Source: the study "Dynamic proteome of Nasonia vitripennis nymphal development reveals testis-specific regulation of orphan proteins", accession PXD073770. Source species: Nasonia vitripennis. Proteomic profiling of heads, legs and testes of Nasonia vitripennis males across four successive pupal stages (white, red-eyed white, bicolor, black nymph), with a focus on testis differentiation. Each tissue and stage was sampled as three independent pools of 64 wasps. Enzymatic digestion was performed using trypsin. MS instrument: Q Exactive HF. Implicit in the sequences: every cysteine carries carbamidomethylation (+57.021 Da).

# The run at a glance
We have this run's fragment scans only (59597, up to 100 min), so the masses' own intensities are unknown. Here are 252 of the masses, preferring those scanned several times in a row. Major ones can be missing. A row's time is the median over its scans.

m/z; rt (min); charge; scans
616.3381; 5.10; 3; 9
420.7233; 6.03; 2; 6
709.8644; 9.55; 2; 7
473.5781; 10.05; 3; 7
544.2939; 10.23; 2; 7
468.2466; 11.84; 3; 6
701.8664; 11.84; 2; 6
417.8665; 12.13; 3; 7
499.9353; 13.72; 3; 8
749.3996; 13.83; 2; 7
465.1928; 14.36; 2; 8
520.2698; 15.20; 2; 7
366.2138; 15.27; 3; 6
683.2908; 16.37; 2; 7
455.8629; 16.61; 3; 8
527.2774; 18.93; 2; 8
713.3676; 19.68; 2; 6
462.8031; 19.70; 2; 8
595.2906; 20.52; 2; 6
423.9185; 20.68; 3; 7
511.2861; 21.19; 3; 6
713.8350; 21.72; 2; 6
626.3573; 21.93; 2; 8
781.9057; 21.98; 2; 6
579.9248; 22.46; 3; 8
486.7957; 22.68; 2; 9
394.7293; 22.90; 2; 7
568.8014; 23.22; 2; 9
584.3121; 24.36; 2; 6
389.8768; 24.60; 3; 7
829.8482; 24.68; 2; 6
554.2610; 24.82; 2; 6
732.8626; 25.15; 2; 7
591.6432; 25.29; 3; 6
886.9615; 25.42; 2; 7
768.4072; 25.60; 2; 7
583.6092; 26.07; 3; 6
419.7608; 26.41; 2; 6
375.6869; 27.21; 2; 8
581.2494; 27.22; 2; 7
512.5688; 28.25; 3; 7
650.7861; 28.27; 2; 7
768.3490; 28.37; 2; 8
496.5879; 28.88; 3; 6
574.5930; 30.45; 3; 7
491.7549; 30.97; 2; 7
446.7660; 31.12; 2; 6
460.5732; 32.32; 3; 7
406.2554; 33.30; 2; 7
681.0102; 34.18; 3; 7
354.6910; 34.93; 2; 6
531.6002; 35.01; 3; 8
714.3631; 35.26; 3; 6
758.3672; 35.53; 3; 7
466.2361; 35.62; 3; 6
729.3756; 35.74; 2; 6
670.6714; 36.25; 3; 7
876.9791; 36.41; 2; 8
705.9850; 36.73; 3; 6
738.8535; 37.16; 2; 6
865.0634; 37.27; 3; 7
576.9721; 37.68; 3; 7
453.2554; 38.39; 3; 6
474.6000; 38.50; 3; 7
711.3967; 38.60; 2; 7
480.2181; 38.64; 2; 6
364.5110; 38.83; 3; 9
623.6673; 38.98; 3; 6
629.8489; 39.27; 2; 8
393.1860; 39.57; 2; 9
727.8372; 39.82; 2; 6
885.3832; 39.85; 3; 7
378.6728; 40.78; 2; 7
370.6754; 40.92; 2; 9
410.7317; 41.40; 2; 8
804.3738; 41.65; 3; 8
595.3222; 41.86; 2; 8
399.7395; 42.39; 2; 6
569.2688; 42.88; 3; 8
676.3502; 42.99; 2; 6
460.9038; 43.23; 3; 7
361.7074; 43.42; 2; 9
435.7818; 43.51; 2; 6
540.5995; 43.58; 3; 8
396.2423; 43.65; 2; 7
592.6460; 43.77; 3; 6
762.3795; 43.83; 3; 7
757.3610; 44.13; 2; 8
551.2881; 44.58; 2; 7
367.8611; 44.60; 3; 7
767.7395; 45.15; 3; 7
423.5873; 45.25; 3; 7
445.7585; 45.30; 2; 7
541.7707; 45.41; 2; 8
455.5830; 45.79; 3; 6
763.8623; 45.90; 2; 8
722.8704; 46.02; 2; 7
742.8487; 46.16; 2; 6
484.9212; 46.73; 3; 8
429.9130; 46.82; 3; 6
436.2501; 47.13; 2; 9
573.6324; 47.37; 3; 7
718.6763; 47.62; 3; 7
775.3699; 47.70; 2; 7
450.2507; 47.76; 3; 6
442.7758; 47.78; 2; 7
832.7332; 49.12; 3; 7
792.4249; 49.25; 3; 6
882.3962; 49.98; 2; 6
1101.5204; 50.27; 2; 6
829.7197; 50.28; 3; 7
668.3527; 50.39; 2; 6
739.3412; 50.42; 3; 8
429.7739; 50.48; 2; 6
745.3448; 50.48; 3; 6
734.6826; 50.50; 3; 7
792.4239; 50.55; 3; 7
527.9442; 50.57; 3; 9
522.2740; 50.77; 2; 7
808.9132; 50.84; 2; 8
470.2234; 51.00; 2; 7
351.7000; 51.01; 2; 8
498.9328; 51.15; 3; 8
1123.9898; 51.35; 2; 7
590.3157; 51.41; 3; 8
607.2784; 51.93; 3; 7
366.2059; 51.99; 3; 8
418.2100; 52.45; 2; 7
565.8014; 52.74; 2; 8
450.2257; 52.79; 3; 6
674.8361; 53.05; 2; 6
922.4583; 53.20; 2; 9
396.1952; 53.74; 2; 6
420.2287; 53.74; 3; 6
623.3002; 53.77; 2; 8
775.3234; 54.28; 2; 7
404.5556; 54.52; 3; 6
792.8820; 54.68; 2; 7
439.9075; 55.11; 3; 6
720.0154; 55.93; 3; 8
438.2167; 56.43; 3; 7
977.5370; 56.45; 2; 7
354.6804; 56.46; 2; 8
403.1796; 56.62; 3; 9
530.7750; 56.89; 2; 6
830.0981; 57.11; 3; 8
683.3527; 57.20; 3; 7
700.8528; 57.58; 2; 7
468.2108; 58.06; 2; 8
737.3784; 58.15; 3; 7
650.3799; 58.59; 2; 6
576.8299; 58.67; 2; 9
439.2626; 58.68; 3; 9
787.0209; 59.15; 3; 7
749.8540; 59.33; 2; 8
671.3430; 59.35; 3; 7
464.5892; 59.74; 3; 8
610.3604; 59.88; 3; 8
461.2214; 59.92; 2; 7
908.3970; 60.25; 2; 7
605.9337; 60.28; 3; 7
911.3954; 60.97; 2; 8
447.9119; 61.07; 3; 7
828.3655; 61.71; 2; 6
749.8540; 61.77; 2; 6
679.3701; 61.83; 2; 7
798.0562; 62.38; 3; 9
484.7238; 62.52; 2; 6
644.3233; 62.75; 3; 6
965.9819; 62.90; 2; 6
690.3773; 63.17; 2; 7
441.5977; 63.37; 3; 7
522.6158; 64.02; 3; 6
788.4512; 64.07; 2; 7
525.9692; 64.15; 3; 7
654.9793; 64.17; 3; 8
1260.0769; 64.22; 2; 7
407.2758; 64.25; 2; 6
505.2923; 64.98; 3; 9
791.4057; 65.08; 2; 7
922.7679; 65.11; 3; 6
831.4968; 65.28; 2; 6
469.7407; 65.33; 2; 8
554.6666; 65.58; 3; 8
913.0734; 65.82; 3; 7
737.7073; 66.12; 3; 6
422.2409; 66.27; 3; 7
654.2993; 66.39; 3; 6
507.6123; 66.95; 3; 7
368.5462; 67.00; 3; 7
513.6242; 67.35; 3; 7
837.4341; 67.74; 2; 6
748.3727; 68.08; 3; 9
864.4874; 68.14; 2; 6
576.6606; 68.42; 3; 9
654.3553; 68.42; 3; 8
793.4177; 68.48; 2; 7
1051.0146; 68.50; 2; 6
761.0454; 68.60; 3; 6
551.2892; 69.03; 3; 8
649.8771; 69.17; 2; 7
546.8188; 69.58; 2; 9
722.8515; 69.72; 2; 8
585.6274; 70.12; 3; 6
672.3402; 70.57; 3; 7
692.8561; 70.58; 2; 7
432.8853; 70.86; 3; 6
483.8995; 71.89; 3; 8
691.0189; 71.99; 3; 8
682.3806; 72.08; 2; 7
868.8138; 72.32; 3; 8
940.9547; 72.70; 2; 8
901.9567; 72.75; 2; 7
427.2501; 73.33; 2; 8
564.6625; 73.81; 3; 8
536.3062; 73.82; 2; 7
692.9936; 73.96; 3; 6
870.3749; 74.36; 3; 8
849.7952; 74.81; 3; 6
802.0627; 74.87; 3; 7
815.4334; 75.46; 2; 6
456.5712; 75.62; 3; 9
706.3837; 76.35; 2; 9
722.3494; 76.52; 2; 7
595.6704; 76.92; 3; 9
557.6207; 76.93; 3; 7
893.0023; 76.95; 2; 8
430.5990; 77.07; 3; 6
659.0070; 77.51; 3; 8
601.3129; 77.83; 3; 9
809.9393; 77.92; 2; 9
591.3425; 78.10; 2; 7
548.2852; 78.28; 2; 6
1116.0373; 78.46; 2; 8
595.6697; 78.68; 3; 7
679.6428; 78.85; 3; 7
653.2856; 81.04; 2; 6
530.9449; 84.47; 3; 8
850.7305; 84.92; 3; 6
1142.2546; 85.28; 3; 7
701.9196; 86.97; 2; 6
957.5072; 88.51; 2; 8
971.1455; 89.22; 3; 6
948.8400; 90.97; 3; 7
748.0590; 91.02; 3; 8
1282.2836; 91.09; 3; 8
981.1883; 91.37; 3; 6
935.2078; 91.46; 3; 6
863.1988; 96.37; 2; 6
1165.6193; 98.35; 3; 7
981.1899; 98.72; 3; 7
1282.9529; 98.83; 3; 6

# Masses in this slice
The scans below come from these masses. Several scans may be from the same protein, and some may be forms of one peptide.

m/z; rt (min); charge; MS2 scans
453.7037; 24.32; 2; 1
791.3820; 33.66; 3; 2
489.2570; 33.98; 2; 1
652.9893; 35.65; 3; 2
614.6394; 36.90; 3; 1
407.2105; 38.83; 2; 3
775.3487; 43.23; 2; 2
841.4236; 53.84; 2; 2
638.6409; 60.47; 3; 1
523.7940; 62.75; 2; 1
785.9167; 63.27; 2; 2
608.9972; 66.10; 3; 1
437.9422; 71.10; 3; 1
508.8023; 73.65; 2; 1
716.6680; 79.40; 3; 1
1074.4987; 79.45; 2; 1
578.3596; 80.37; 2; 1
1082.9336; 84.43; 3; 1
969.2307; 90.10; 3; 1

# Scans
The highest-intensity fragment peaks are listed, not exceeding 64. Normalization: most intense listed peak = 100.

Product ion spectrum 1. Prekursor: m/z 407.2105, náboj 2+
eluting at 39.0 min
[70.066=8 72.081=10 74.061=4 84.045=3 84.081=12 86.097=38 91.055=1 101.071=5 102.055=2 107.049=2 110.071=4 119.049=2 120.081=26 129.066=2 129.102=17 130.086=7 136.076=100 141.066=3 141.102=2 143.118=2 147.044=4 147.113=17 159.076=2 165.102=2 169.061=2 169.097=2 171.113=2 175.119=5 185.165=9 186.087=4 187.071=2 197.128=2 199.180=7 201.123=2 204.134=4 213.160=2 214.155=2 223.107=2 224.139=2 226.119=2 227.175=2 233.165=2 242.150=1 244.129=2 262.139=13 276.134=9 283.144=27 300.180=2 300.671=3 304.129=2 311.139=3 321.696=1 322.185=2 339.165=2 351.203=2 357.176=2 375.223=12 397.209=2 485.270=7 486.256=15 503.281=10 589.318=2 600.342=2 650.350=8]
Fragment assignments:
| m/z | ion |
|---|---|
| 147.113 | y1 +K |
| 262.139 | y2 +D |
| 375.223 | y3 +L |
| 129.066 | b2 +GA |
| 276.134 | b3 +F |
| 129.102 | y1-H2O |
| 130.086 | y1-NH3 |
| 244.129 | y2-H2O |
| 101.071 | a2 |
| 283.144 | internal FY-CO |
| 311.139 | internal FY |
| 84.081 | immonium K-NH3 |
| 86.097 | immonium L/I |
| 120.081 | immonium F |
| 136.076 | immonium Y |
ID: GAFYLDK
Probability correct: 0.98
From: Micro-fibrillar-associated protein 1 C-terminal domain-containing protein (100118630, A0A7M7LLQ6)

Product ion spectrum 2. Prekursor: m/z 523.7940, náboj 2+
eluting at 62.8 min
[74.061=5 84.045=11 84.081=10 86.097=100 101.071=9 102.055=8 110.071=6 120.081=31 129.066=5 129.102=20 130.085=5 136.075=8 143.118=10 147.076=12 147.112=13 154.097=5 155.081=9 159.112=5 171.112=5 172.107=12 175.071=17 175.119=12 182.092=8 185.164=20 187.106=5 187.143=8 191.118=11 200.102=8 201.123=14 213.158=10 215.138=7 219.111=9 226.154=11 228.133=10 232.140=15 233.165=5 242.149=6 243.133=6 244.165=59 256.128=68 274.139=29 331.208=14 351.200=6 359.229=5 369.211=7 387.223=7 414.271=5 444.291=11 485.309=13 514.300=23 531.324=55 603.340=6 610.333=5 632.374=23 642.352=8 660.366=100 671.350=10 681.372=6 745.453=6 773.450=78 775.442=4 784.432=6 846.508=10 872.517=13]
Fragment assignments:
| m/z | ion |
|---|---|
| 175.119 | y1 +R |
| 232.140 | y2 +G |
| 331.208 | y3 +V |
| 444.291 | y4 +L |
| 531.324 | y5 +S |
| 660.366 | y6 +E |
| 773.450 | y7 +I |
| 872.517 | y8 +V |
| 175.071 | b2 +SS |
| 274.139 | b3 +V |
| 387.223 | b4 +I |
| 514.300 | y5-NH3 |
| 642.352 | y6-H2O |
| 256.128 | b3-H2O |
| 369.211 | b4-H2O |
| 147.076 | a2 |
| 359.229 | a4 |
| 159.112 | internal SV-CO |
| 185.164 | internal VI-CO |
| 187.106 | internal SV |
| 201.123 | internal SL |
| 213.158 | internal VI |
| 215.138 | internal IE-CO |
| 243.133 | internal IE |
| 84.045 | immonium E-H2O |
| 86.097 | immonium L/I |
| 102.055 | immonium E |
ID: SSVIESLVGR
Probability correct: 0.99
From: dynamin GTPase (A0A7M7QNC8)
Likely also present: QATLFAGLPK (2+, m/z 523.31): y1 147.112, b2 200.102, y2 244.165, y4 414.271, y5 485.309, y6 632.374, y8 846.508

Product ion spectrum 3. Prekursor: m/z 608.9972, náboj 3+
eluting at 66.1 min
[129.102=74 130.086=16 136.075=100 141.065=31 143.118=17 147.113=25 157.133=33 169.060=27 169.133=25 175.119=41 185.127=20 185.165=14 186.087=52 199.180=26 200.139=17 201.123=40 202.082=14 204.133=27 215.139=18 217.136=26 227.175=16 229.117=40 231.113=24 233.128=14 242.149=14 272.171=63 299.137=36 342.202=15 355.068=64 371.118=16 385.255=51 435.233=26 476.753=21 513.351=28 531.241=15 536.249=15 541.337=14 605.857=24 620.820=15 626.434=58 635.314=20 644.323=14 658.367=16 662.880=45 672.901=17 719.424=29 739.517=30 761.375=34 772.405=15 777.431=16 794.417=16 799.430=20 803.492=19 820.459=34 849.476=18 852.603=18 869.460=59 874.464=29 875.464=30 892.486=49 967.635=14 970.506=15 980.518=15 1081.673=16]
Fragment assignments:
| m/z | ion |
|---|---|
| 175.119 | y1 +R |
| 272.171 | y2 +P |
| 385.255 | y3 +I |
| 513.351 | y4 +K |
| 626.434 | y5 +L |
| 739.517 | y6 +I |
| 852.603 | y7 +L |
| 967.635 | y8 +D |
| 1081.673 | y9 +N |
| 541.337 | y9++ |
| 605.857 | y10++ +E |
| 662.880 | y11++ +N |
| 719.424 | y12++ +L |
| 820.459 | y14++ +SD |
| 186.087 | b2 +AN |
| 169.060 | b2-NH3 |
| 371.118 | b4-NH3 |
| 342.202 | internal DLI |
ID: ANSDLNENDLILKIPR
Probability correct: 0.99
From: protein-histidine N-methyltransferase (A0A7M7IUH5)
Likely also present: FTTPNWSPIR (2+, m/z 609.82): y5 658.367, y6 772.405, y7 869.460, y8 970.506

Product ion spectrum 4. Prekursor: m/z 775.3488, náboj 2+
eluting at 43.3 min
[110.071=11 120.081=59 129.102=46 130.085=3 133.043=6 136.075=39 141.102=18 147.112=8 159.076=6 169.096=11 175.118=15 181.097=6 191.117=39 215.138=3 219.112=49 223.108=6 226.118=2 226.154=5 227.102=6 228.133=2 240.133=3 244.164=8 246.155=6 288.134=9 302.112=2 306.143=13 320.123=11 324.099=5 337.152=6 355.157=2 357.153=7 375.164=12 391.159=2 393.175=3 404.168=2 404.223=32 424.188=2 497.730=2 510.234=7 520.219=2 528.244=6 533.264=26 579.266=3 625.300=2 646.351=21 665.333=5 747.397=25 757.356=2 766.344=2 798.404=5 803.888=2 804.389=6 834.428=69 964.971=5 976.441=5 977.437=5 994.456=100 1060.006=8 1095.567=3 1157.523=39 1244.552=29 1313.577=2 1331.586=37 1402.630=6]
Fragment assignments:
| m/z | ion |
|---|---|
| 175.118 | y1 +R |
| 246.155 | y2 +A |
| 404.223 | y4 +GT |
| 533.264 | y5 +E |
| 646.351 | y6 +I |
| 747.397 | y7 +T |
| 834.428 | y8 +S |
| 994.456 | y9 +C |
| 497.730 | y9++ |
| 1157.523 | y10 +Y |
| 579.266 | y10++ |
| 1244.552 | y11 +S |
| 1331.586 | y12 +S |
| 1402.630 | y13 +A |
| 219.112 | b2 +FA |
| 306.143 | b3 +S |
| 393.175 | b4 +S |
| 976.441 | y9-H2O |
| 977.437 | y9-NH3 |
| 1313.577 | y12-H2O |
| 288.134 | b3-H2O |
| 375.164 | b4-H2O |
| 191.117 | a2 |
| 766.344 | precursor-H2O++ |
| 159.076 | internal AS |
| 215.138 | internal TI |
| 324.099 | internal YC |
| 120.081 | immonium F |
| 133.043 | immonium C(cam) |
| 136.075 | immonium Y |
ID: FASSYCSTIEGTAR
Probability correct: 0.99
From: dynamin GTPase (A0A7M7QNC8)

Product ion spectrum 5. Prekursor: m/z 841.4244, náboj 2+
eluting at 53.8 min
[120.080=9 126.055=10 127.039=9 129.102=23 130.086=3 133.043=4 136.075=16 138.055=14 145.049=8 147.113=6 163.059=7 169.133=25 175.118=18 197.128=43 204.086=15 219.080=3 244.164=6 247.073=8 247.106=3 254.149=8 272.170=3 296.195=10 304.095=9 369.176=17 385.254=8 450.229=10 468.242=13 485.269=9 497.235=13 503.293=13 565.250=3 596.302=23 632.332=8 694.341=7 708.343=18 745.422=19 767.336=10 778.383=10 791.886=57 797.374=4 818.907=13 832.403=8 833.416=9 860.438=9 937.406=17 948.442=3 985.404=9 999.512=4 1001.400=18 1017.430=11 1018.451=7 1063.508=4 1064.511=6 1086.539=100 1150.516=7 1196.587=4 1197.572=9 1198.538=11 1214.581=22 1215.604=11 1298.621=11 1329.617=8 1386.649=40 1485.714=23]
Fragment assignments:
| m/z | ion |
|---|---|
| 175.118 | y1 +R |
| 503.293 | y4 +SQI |
| 632.332 | y5 +E |
| 745.422 | y6 +I |
| 860.438 | y7 +D |
| 1086.539 | y9 +PE |
| 1214.581 | y10 +Q |
| 1329.617 | y11 +D |
| 1386.649 | y12 +G |
| 1485.714 | y13 +V |
| 791.886 | y14++ +P |
| 197.128 | b2 +VP |
| 296.195 | b3 +V |
| 468.242 | b5 +GD |
| 596.302 | b6 +Q |
| 1196.587 | y10-H2O |
| 1197.572 | y10-NH3 |
| 450.229 | b5-H2O |
| 169.133 | a2 |
| 832.403 | precursor-H2O++ |
| 254.149 | internal PVG |
| 369.176 | internal PVGD |
| 497.235 | internal PVGDQ |
ID: VPVGDQPEDIESQIR
Probability correct: 0.99
From: dynamin GTPase (A0A7M7QNC8)

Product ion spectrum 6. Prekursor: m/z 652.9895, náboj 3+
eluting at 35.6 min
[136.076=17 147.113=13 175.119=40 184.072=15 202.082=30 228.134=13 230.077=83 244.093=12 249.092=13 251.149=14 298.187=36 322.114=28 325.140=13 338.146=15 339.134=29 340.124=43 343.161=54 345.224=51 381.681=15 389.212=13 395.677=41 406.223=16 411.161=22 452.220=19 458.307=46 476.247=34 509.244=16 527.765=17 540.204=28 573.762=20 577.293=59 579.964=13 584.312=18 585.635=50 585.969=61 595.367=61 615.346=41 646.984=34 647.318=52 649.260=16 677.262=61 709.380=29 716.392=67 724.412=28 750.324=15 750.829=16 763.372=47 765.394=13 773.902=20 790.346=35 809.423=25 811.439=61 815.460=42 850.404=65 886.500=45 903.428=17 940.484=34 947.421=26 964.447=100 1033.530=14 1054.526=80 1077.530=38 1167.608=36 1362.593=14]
Fragment assignments:
| m/z | ion |
|---|---|
| 175.119 | y1 +R |
| 345.224 | y3 +AV |
| 458.307 | y4 +I |
| 595.367 | y5 +H |
| 298.187 | y5++ |
| 724.412 | y6 +E |
| 811.439 | y7 +S |
| 406.223 | y7++ |
| 940.484 | y8 +E |
| 1054.526 | y9 +N |
| 527.765 | y9++ |
| 1167.608 | y10 +L |
| 584.312 | y10++ |
| 709.380 | y12++ +HL |
| 773.902 | y13++ +E |
| 809.423 | y14++ +A |
| 585.635 | y15+++ +H |
| 340.124 | b3 +SDH |
| 411.161 | b4 +A |
| 540.204 | b5 +E |
| 677.262 | b6 +H |
| 339.134 | b6++ |
| 790.346 | b7 +L |
| 395.677 | b7++ |
| 903.428 | b8 +L |
| 452.220 | b8++ |
| 509.244 | b9++ +N |
| 573.762 | b10++ +E |
| 1362.593 | b12 +SE |
| 750.324 | b13++ +H |
| 765.394 | y13-NH3++ |
| 322.114 | b3-H2O |
| 646.984 | precursor-H2O+++ |
| 647.318 | precursor-NH3+++ |
| 228.134 | internal LN |
| 244.093 | internal NE |
| 251.149 | internal HL |
| 338.146 | internal HAE |
| 585.969 | y15+++ iso1 |
| 750.829 | b13++ iso1 |
ID: SDHAEHLLNESEHIAVR
Probability correct: 0.99
From: dynamin GTPase (A0A7M7QNC8)
Likely also present: NDLNSWTSNQK (2+, m/z 653.80): y1 147.113, b2 230.077, b3 343.161, y3 389.212, y4 476.247, y5 577.293, y6 763.372, y7 850.404, y8 964.447, y9 1077.530

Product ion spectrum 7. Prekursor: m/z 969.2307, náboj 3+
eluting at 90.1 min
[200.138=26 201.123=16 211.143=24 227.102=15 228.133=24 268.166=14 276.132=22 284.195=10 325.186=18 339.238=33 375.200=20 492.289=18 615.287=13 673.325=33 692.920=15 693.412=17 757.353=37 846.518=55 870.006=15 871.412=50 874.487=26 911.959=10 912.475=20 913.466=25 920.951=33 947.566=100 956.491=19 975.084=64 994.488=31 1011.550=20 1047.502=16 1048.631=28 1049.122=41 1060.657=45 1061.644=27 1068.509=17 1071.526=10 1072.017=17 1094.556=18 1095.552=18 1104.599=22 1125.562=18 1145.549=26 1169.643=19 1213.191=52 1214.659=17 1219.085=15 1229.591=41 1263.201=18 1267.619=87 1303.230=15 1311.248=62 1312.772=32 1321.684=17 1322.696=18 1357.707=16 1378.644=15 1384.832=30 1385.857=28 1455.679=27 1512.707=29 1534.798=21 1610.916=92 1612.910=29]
Fragment assignments:
| m/z | ion |
|---|---|
| 492.289 | y4 |
| 846.518 | y8 |
| 947.566 | y9 +T |
| 1060.657 | y10 +L |
| 1384.832 | y13 +PNL |
| 692.920 | y13++ |
| 1610.916 | y15 +PE |
| 870.006 | y16++ +K |
| 975.084 | y18++ +PL |
| 1048.631 | y19++ +F |
| 1213.191 | y22++ +SNQ |
| 1311.248 | y24++ +PV |
| 284.195 | b3 +IGL |
| 268.166 | internal GLP |
| 325.186 | internal PNL |
| 339.238 | internal PLK |
ID: IGLPVSNQFPLKPEPNLLTGALLGFLR as its M+1 isotope
Probability correct: 0.90
From: protein-histidine N-methyltransferase (A0A7M7IUH5)

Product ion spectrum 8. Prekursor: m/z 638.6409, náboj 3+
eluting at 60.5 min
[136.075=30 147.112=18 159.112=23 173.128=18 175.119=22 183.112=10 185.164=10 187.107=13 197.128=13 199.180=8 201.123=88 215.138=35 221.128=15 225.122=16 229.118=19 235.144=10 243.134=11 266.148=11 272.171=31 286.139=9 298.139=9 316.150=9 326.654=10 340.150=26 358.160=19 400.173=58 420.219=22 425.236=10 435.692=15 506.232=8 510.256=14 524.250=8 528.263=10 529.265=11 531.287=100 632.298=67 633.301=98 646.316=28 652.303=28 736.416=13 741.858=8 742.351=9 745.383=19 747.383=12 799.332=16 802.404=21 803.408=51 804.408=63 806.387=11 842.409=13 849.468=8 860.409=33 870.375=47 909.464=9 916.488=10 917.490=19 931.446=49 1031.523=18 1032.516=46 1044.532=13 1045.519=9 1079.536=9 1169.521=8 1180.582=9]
Fragment assignments:
| m/z | ion |
|---|---|
| 175.119 | y1 +R |
| 531.287 | y5 |
| 266.148 | y5++ |
| 646.316 | y6 +D |
| 745.383 | y7 +V |
| 860.409 | y8 +D |
| 931.446 | y9 +A |
| 1044.532 | y10 +L |
| 524.250 | b5 |
| 652.303 | b6 +Q |
| 326.654 | b6++ |
| 799.332 | b7 +M[Oxidation] |
| 400.173 | b7++ |
| 870.375 | b8 +A |
| 435.692 | b8++ |
| 1169.521 | b11 +LAD |
| 506.232 | b5-H2O |
| 286.139 | internal ADV |
ID: DHASIQM[Oxidation]ALADVDPTTGR
Probability correct: 0.99
From: Small ribosomal subunit protein eS21 (A0A7M7IPR2)

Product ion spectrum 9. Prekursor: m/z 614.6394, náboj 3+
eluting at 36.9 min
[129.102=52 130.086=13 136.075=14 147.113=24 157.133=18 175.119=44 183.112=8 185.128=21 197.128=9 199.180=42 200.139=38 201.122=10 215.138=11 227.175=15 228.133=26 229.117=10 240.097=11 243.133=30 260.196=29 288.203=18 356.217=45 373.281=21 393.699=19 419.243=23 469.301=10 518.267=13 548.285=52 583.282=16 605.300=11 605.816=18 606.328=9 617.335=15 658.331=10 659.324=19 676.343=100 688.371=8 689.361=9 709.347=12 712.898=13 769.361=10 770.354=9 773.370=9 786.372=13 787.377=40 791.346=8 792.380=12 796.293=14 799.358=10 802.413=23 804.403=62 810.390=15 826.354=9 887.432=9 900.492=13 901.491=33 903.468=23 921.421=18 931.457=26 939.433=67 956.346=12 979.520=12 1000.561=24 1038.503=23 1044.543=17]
Fragment assignments:
| m/z | ion |
|---|---|
| 175.119 | y1 +R |
| 288.203 | y2 +L |
| 419.243 | y3 +M |
| 548.285 | y4 +E |
| 676.343 | y5 +Q |
| 804.403 | y6 +Q |
| 903.468 | y7 +V |
| 227.175 | b2 +II |
| 709.347 | b6 |
| 810.390 | b7 +T |
| 939.433 | b8 +E |
| 1038.503 | b9 +V |
| 658.331 | y5-H2O |
| 787.377 | y6-NH3 |
| 393.699 | y6-H2O++ |
| 799.358 | y13-H2O++ |
| 792.380 | b7-H2O |
| 921.421 | b8-H2O |
| 199.180 | a2 |
| 200.139 | internal VQ-CO |
| 201.122 | internal EV-CO |
| 228.133 | internal VQ |
| 229.117 | internal EV |
ID: IIQHCGTEVQQEMLR
Probability correct: 0.99
From: dynamin GTPase (A0A7M7QNC8)
Likely also present: AIIENAVQTGGR (2+, m/z 614.84): b2 185.128, y5 518.267, y6 617.335, y7 688.371, y8 802.413, y9 931.457, y10 1044.543

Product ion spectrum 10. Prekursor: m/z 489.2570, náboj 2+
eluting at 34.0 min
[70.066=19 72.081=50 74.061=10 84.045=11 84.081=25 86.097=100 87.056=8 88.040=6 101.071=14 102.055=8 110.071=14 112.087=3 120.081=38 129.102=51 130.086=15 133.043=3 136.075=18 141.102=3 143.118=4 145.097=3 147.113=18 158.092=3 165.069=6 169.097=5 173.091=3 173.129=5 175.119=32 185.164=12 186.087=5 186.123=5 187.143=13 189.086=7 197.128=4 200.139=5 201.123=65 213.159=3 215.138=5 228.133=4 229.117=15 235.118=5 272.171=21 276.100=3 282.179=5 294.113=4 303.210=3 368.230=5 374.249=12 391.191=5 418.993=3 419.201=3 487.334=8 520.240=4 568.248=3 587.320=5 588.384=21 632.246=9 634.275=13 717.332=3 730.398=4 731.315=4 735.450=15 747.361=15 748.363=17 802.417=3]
Fragment assignments: none made
ID: no confident match
Seems to contain ions of: M[Oxidation]QQNNVFTIAKR (3+, m/z 489.26): y1 175.119, b2 276.100, y3 374.249, y4 487.334, y5 588.384, b5 632.246, b6 731.315, y6 735.450

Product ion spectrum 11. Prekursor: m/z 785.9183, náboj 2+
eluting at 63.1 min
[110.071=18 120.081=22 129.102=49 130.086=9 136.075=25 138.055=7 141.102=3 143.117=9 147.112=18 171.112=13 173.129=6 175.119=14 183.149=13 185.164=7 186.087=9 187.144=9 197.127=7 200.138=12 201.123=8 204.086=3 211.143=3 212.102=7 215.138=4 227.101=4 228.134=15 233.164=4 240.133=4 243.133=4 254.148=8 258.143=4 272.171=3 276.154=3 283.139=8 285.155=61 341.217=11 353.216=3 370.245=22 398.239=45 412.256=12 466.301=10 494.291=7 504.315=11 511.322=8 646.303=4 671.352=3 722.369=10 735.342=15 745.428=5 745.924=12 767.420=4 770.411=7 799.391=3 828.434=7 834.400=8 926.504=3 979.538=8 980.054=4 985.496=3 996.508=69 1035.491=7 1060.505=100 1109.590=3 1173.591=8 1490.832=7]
Fragment assignments:
| m/z | ion |
|---|---|
| 175.119 | y1 +R |
| 735.342 | y6 |
| 1060.505 | y9 +PEV |
| 1173.591 | y10 +L |
| 171.112 | b2 +AV |
| 285.155 | b3 +N |
| 398.239 | b4 +L |
| 511.322 | b5 +L |
| 770.411 | y7-CH4SO |
| 996.508 | y9-CH4SO |
| 1109.590 | y10-CH4SO |
| 494.291 | b5-NH3 |
| 143.117 | a2 |
| 370.245 | a4 |
| 341.217 | internal NLL |
ID: AVNLLPEVPM[Oxidation]QTSR
Probability correct: 0.99
From: dynamin GTPase (A0A7M7QNC8)

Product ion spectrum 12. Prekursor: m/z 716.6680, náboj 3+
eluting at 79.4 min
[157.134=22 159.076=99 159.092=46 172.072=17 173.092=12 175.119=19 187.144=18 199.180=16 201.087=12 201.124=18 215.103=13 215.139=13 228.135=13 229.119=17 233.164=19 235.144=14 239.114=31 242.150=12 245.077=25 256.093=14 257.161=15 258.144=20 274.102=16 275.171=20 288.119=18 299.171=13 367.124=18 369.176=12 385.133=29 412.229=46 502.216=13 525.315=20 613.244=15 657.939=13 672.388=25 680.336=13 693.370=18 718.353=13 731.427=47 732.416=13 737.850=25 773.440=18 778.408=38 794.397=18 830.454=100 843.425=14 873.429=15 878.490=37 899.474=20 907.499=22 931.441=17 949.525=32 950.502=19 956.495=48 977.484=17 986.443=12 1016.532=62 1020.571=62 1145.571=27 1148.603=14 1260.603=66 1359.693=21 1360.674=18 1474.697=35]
Fragment assignments:
| m/z | ion |
|---|---|
| 275.171 | y2 +QK |
| 412.229 | y3 +H |
| 525.315 | y4 +L |
| 672.388 | y5 +F |
| 830.454 | y7 +GT |
| 1016.532 | y8 +W |
| 1145.571 | y9 +E |
| 1260.603 | y10 +D |
| 680.336 | y11++ +V |
| 1474.697 | y12 +D |
| 737.850 | y12++ |
| 794.397 | y13++ +L |
| 873.429 | y15++ +GT |
| 159.076 | b2 +SA |
| 288.119 | b3 +E |
| 257.161 | y2-H2O |
| 258.144 | y2-NH3 |
| 385.133 | b4-H2O |
| 173.092 | internal AE-CO |
| 187.144 | internal TL-CO |
| 201.087 | internal AE |
| 201.124 | internal LD-CO |
| 215.103 | internal DV |
| 215.139 | internal TL |
| 229.119 | internal LD |
| 245.077 | internal ED |
| 256.093 | internal DGT-H2O |
| 274.102 | internal DGT |
| 159.092 | immonium W |
ID: SAEDGTLDVDEWGTFLHQK
Probability correct: 0.99
From: dynamin GTPase (A0A7M7QNC8)

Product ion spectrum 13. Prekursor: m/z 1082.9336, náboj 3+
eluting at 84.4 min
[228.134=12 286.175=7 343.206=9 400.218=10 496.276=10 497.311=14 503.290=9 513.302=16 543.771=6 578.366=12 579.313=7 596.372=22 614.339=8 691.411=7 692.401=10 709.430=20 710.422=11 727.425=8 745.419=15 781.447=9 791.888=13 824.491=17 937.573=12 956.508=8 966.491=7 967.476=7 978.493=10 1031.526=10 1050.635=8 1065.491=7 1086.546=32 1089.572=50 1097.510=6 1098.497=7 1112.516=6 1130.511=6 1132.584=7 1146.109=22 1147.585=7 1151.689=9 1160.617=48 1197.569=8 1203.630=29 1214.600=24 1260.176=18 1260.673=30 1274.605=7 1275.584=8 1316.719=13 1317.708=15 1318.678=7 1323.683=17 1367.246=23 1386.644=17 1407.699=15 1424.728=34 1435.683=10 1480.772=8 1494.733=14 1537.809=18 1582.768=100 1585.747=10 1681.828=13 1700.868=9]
Fragment assignments:
| m/z | ion |
|---|---|
| 503.290 | y4 |
| 745.419 | y6 +IE |
| 1086.546 | y9 +PED |
| 543.771 | y9++ |
| 1214.600 | y10 +Q |
| 1386.644 | y12 +GD |
| 1582.768 | y14 +PV |
| 791.888 | y14++ |
| 1681.828 | y15 +V |
| 1089.572 | y20++ |
| 1146.109 | y21++ +L |
| 1203.630 | y22++ +D |
| 1260.176 | y23++ +I |
| 1316.719 | y24++ +L |
| 1367.246 | y25++ +T |
| 1480.772 | y27++ +NL |
| 286.175 | b3 +SVV |
| 400.218 | b4 +N |
| 513.302 | b5 +L |
| 614.339 | b6 +T |
| 727.425 | b7 +L |
| 1197.569 | y10-NH3 |
| 496.276 | b5-NH3 |
| 709.430 | b7-H2O |
| 1050.635 | b10-H2O |
| 228.134 | internal NL |
| 596.372 | internal PGITKV |
| 1260.673 | y23++ iso1 |
ID: SVVNLTLIDLPGITKVPVGDQPEDIESQIR as its M+1 isotope
Probability correct: 0.99
From: dynamin GTPase (A0A7M7QNC8)

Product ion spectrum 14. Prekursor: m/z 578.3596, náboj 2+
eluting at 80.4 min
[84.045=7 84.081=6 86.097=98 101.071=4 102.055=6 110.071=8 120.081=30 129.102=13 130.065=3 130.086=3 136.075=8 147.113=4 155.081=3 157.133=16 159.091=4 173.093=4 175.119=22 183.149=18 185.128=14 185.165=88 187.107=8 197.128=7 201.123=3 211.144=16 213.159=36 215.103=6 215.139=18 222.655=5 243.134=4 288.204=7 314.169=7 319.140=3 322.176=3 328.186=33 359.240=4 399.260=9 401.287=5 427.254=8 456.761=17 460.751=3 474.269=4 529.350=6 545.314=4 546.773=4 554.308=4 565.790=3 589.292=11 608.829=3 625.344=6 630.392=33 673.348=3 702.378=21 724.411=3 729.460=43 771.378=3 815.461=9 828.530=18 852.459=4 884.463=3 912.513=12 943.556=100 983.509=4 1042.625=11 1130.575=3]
Fragment assignments:
| m/z | ion |
|---|---|
| 175.119 | y1 +R |
| 288.204 | y2 +L |
| 401.287 | y3 +L |
| 529.350 | y4 +Q |
| 630.392 | y5 +T |
| 729.460 | y6 +V |
| 828.530 | y7 +V |
| 943.556 | y8 +D |
| 1042.625 | y9 +V |
| 213.159 | b2 +IV |
| 328.186 | b3 +D |
| 427.254 | b4 +V |
| 185.165 | a2 |
| 399.260 | a4 |
| 187.107 | internal VD-CO |
| 201.123 | internal VT |
| 215.103 | internal VD |
| 314.169 | internal VDV |
| 84.045 | immonium Q-NH3 |
| 86.097 | immonium L/I |
| 101.071 | immonium Q |
ID: IVDVVTQLLR
Probability correct: 0.99
From: dynamin GTPase (A0A7M7QNC8)
Likely also present: ALVNGFFMQVAHLER (3+, m/z 577.97): b2 185.128, y4 554.308, y5 625.344, y6 724.411, y8 983.509, y9 1130.575

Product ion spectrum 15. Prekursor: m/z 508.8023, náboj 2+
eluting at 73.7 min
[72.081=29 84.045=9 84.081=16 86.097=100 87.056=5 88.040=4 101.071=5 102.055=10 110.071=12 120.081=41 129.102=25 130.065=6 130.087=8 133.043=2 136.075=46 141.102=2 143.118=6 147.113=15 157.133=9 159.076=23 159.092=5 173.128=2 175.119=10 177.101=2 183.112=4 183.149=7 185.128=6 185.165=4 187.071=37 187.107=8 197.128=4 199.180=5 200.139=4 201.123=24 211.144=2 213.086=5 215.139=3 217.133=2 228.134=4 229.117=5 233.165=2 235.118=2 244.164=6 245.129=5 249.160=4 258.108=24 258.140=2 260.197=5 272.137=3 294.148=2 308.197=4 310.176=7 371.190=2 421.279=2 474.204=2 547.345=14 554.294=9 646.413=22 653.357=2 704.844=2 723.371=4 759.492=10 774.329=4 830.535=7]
Fragment assignments:
| m/z | ion |
|---|---|
| 147.113 | y1 +K |
| 260.197 | y2 +L |
| 547.345 | y5 +SSL |
| 646.413 | y6 +V |
| 759.492 | y7 +L |
| 830.535 | y8 +A |
| 187.071 | b2 +DA |
| 258.108 | b3 +A |
| 371.190 | b4 +L |
| 129.102 | y1-H2O |
| 130.087 | y1-NH3 |
| 88.040 | a1 |
| 159.076 | a2 |
| 157.133 | internal AL-CO |
| 173.128 | internal SL-CO |
| 183.112 | internal SL-H2O |
| 185.128 | internal AL |
| 187.107 | internal VS |
| 201.123 | internal SL |
| 72.081 | immonium V |
| 84.081 | immonium K-NH3 |
| 86.097 | immonium L/I |
ID: DAALVSSLLK
Probability correct: 0.99
From: dynamin GTPase (A0A7M7QNC8)

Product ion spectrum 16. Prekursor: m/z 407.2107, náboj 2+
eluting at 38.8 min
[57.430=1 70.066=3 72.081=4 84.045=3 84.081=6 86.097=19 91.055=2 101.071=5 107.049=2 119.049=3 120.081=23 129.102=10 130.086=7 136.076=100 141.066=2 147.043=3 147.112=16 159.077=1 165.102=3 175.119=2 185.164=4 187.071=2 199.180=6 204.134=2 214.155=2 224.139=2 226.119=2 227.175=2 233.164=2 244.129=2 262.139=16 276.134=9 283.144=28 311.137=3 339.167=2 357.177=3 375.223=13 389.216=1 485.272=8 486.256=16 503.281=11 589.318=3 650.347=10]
The same precursor as scan 1 and at about the same time. Recurring here: that scan's b3, y1, y2 and y3.
Fragment assignments:
| m/z | ion |
|---|---|
| 147.112 | y1 +K |
| 262.139 | y2 +D |
| 375.223 | y3 +L |
| 276.134 | b3 +GAF |
| 129.102 | y1-H2O |
| 130.086 | y1-NH3 |
| 244.129 | y2-H2O |
| 101.071 | a2 |
| 283.144 | internal FY-CO |
| 311.137 | internal FY |
| 84.081 | immonium K-NH3 |
| 86.097 | immonium L/I |
| 120.081 | immonium F |
| 136.076 | immonium Y |
ID: GAFYLDK
Probability correct: 0.95
From: Micro-fibrillar-associated protein 1 C-terminal domain-containing protein (100118630, A0A7M7LLQ6)

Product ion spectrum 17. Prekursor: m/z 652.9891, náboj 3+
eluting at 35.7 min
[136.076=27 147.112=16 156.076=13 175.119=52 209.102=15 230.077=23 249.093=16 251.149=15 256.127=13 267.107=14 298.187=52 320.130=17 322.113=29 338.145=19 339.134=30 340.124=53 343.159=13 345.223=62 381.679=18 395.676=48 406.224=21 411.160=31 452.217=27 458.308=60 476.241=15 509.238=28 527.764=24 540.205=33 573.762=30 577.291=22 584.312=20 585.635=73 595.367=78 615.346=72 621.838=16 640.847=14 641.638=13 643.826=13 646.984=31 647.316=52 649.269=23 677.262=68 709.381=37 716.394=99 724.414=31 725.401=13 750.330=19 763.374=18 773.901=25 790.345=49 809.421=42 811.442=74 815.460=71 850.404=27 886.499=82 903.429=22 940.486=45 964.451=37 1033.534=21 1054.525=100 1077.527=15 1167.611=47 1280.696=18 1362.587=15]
The same precursor as scan 6 and at about the same time. The peaks in common include that scan's y9, y9++, y10, y10++, y12++, y13++, y14++ and y15+++.
Fragment assignments:
| m/z | ion |
|---|---|
| 175.119 | y1 +R |
| 345.223 | y3 +AV |
| 458.308 | y4 +I |
| 595.367 | y5 +H |
| 298.187 | y5++ |
| 724.414 | y6 +E |
| 811.442 | y7 +S |
| 406.224 | y7++ |
| 940.486 | y8 +E |
| 1054.525 | y9 +N |
| 527.764 | y9++ |
| 1167.611 | y10 +L |
| 584.312 | y10++ |
| 1280.696 | y11 +L |
| 640.847 | y11++ |
| 709.381 | y12++ +H |
| 773.901 | y13++ +E |
| 809.421 | y14++ +A |
| 585.635 | y15+++ +H |
| 340.124 | b3 +SDH |
| 411.160 | b4 +A |
| 540.205 | b5 +E |
| 677.262 | b6 +H |
| 339.134 | b6++ |
| 790.345 | b7 +L |
| 395.676 | b7++ |
| 903.429 | b8 +L |
| 452.217 | b8++ |
| 509.238 | b9++ +N |
| 573.762 | b10++ +E |
| 1362.587 | b12 +SE |
| 750.330 | b13++ +H |
| 322.113 | b3-H2O |
| 649.269 | a6 |
| 646.984 | precursor-H2O+++ |
| 647.316 | precursor-NH3+++ |
| 209.102 | internal HA |
| 251.149 | internal HL |
| 267.107 | internal EH |
| 338.145 | internal HAE |
ID: SDHAEHLLNESEHIAVR
Probability correct: 0.99
From: dynamin GTPase (A0A7M7QNC8)
Likely also present: NDLNSWTSNQK (2+, m/z 653.80): y1 147.112, b2 230.077, b3 343.159, y5 577.291, y6 763.374, y7 850.404, y8 964.451, y9 1077.527

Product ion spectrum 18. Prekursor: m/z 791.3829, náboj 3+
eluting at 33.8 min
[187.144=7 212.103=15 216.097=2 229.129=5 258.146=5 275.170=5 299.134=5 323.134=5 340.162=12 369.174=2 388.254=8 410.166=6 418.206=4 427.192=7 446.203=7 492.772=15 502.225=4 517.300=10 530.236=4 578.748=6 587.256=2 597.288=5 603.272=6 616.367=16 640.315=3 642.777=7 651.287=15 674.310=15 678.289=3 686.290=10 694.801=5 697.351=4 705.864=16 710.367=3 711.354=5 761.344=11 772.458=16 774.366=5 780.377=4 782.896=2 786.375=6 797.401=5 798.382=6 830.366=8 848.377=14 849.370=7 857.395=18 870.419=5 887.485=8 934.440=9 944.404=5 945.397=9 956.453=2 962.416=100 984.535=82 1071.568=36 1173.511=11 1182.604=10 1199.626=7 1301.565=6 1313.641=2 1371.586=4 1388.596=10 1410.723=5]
Fragment assignments:
| m/z | ion |
|---|---|
| 275.170 | y2 +QK |
| 388.254 | y3 +L |
| 517.300 | y4 +E |
| 616.367 | y5 +V |
| 772.458 | y7 +GV |
| 887.485 | y8 +D |
| 984.535 | y9 +P |
| 492.772 | y9++ |
| 1071.568 | y10 +S |
| 1199.626 | y11 +Q |
| 1410.723 | y13 +PN |
| 705.864 | y13++ |
| 502.225 | b4 |
| 603.272 | b5 +T |
| 674.310 | b6 +A |
| 761.344 | b7 +S |
| 848.377 | b8 +S |
| 962.416 | b9 +N |
| 530.236 | b10++ +P |
| 1173.511 | b11 +N |
| 587.256 | b11++ |
| 1301.565 | b12 +Q |
| 651.287 | b12++ |
| 1388.596 | b13 +S |
| 694.801 | b13++ |
| 258.146 | y2-NH3 |
| 1182.604 | y11-NH3 |
| 697.351 | y13-NH3++ |
| 797.401 | y15-H2O++ |
| 830.366 | b8-H2O |
| 944.404 | b9-H2O |
| 945.397 | b9-NH3 |
| 578.748 | b11-NH3++ |
| 642.777 | b12-NH3++ |
| 1371.586 | b13-NH3 |
| 686.290 | b13-NH3++ |
| 212.103 | internal NP |
| 216.097 | internal QS |
| 299.134 | internal SNP |
| 340.162 | internal PNQ |
| 369.174 | internal PDGV |
| 427.192 | internal PNQS |
| 597.288 | internal PDGVVE |
ID: TRDETASSNPNQSPDGVVELQK
Probability correct: 0.99
From: dynamin GTPase (A0A7M7QNC8)

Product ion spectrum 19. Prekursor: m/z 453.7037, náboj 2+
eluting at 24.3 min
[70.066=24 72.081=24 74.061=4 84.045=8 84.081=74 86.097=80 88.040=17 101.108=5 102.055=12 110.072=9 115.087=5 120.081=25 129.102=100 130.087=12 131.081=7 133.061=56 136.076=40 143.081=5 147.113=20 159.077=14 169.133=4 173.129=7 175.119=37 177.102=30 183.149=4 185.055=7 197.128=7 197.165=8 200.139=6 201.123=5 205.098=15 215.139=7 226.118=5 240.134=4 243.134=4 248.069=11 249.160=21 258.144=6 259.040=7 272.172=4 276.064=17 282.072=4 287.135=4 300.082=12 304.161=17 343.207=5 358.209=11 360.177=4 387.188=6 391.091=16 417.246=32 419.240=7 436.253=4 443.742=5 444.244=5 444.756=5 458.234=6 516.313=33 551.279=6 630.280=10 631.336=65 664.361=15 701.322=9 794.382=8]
Fragment assignments:
| m/z | ion |
|---|---|
| 175.119 | y1 +R |
| 304.161 | y2 +E |
| 417.246 | y3 +I |
| 516.313 | y4 +V |
| 631.336 | y5 +D |
| 276.064 | b2 +DC |
| 391.091 | b3 +D |
| 287.135 | y2-NH3 |
| 387.188 | y6-H2O++ |
| 88.040 | a1 |
| 248.069 | a2 |
| 72.081 | immonium V |
| 84.045 | immonium E-H2O |
| 86.097 | immonium L/I |
| 102.055 | immonium E |
ID: DCDVIER
Probability correct: 0.99
From: dynamin GTPase (A0A7M7QNC8)

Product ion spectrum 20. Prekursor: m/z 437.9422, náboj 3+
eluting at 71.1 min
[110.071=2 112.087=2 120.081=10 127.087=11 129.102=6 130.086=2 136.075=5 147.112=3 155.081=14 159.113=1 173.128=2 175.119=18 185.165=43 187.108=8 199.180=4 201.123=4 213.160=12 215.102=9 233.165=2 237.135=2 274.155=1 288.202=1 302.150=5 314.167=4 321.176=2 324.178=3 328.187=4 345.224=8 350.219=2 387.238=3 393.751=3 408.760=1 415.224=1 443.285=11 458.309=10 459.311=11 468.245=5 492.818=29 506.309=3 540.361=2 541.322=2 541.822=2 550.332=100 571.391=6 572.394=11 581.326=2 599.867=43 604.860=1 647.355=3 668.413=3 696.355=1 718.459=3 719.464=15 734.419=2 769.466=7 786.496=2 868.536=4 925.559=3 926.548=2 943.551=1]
Relative to scan 14, this peptide measures about 156.10 Da heavier. The peaks in common include that scan's b2, b3 and y1. Shifted by that mass: that scan's y5 to 786.496 (y6 here).
Fragment assignments:
| m/z | ion |
|---|---|
| 175.119 | y1 +R |
| 786.496 | y6 |
| 393.751 | y6++ |
| 443.285 | y7++ +V |
| 492.818 | y8++ +V |
| 550.332 | y9++ +D |
| 599.867 | y10++ +V |
| 213.160 | b2 +IV |
| 328.187 | b3 +D |
| 540.361 | y4-NH3 |
| 668.413 | y5-NH3 |
| 769.466 | y6-NH3 |
| 868.536 | y7-NH3 |
| 541.322 | y9-H2O++ |
| 541.822 | y9-NH3++ |
| 185.165 | a2 |
| 173.128 | internal VT-CO |
| 187.108 | internal VD-CO |
| 201.123 | internal VT |
| 215.102 | internal VD |
| 112.087 | immonium R-NH3 |
ID: IVDVVTQLLRR
Probability correct: 0.99
From: dynamin GTPase (A0A7M7QNC8)
Likely also present: VHLVGIDIFSSK (3+, m/z 438.92): y1 147.112, b2 237.135, y3 321.176, b3 350.219, y4 468.245, b5 506.309, y5 581.326, y6 696.355, b7 734.419

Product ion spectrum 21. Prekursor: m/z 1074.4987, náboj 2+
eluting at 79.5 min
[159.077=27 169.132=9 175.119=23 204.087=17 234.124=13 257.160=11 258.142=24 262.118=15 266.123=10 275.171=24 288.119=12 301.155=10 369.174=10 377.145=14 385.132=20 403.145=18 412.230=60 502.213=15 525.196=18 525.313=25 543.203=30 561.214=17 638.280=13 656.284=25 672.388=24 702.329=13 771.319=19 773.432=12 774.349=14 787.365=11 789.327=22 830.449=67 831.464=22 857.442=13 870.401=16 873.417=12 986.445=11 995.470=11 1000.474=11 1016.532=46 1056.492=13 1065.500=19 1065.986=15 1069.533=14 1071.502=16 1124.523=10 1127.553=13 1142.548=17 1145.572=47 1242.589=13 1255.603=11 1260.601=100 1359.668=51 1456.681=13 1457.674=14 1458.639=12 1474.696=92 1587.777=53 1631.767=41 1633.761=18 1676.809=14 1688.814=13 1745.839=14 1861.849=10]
The same neutral mass as scan 12, in a different charge state and at about the same time. Shared peaks include that scan's y4, y5, y7, y8, y9, y10, y12 and y15++.
Fragment assignments:
| m/z | ion |
|---|---|
| 275.171 | y2 +QK |
| 412.230 | y3 +H |
| 525.313 | y4 +L |
| 672.388 | y5 +F |
| 773.432 | y6 +T |
| 830.449 | y7 +G |
| 1016.532 | y8 +W |
| 1145.572 | y9 +E |
| 1260.601 | y10 +D |
| 1359.668 | y11 +V |
| 1474.696 | y12 +D |
| 1587.777 | y13 +L |
| 1688.814 | y14 +T |
| 1745.839 | y15 +G |
| 873.417 | y15++ |
| 995.470 | y17++ +ED |
| 159.077 | b2 +SA |
| 288.119 | b3 +E |
| 403.145 | b4 +D |
| 561.214 | b6 +GT |
| 789.327 | b8 +LD |
| 257.160 | y2-H2O |
| 258.142 | y2-NH3 |
| 1127.553 | y9-H2O |
| 1242.589 | y10-H2O |
| 1456.681 | y12-H2O |
| 1457.674 | y12-NH3 |
| 385.132 | b4-H2O |
| 543.203 | b6-H2O |
| 656.284 | b7-H2O |
| 771.319 | b8-H2O |
| 1065.500 | precursor-H2O++ |
| 1065.986 | precursor-NH3++ |
| 266.123 | internal HQ |
ID: SAEDGTLDVDEWGTFLHQK
Probability correct: 0.99
From: dynamin GTPase (A0A7M7QNC8)

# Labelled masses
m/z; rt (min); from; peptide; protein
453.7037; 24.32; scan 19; DCDVIER; dynamin GTPase (A0A7M7QNC8)
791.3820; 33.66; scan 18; TRDETASSNPNQSPDGVVELQK; dynamin GTPase (A0A7M7QNC8)
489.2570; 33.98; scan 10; unknown; -
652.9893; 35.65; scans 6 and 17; SDHAEHLLNESEHIAVR; dynamin GTPase (A0A7M7QNC8)
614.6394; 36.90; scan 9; IIQHCGTEVQQEMLR; dynamin GTPase (A0A7M7QNC8)
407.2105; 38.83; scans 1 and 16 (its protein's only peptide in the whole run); GAFYLDK; Micro-fibrillar-associated protein 1 C-terminal domain-containing protein (A0A7M7LLQ6) (rests on one peptide)
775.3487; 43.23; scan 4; FASSYCSTIEGTAR; dynamin GTPase (A0A7M7QNC8)
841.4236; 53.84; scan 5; VPVGDQPEDIESQIR; dynamin GTPase (A0A7M7QNC8)
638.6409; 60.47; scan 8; DHASIQM[Oxidation]ALADVDPTTGR; Small ribosomal subunit protein eS21 (A0A7M7IPR2)
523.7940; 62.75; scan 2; SSVIESLVGR; dynamin GTPase (A0A7M7QNC8)
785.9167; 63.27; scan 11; AVNLLPEVPM[Oxidation]QTSR; dynamin GTPase (A0A7M7QNC8)
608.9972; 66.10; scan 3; ANSDLNENDLILKIPR; protein-histidine N-methyltransferase (A0A7M7IUH5)
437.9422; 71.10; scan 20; IVDVVTQLLRR; dynamin GTPase (A0A7M7QNC8)
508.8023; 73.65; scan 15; DAALVSSLLK; dynamin GTPase (A0A7M7QNC8)
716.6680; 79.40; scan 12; SAEDGTLDVDEWGTFLHQK; dynamin GTPase (A0A7M7QNC8)
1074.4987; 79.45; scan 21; SAEDGTLDVDEWGTFLHQK; dynamin GTPase (A0A7M7QNC8)
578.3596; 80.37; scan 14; IVDVVTQLLR; dynamin GTPase (A0A7M7QNC8)
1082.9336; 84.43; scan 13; SVVNLTLIDLPGITKVPVGDQPEDIESQIR as its M+1 isotope; dynamin GTPase (A0A7M7QNC8)
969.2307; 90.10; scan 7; IGLPVSNQFPLKPEPNLLTGALLGFLR as its M+1 isotope; protein-histidine N-methyltransferase (A0A7M7IUH5)

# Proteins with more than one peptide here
- Scans 2, 4, 5, 6, 9, 11, 12, 13, 14, 15, 17, 18, 19, 20 and 21: 13 peptides of dynamin GTPase (A0A7M7QNC8). These scans cover residues 39-48, 79-97, 138-167, 340-353, 442-456, 464-474, 504-513, 596-617, 624-637, 646-652 and 696-712 of its 739 residues.
- Scans 3 and 7: 2 peptides of protein-histidine N-methyltransferase (A0A7M7IUH5). These scans cover residues 110-125 and 358-384 of its 480 residues.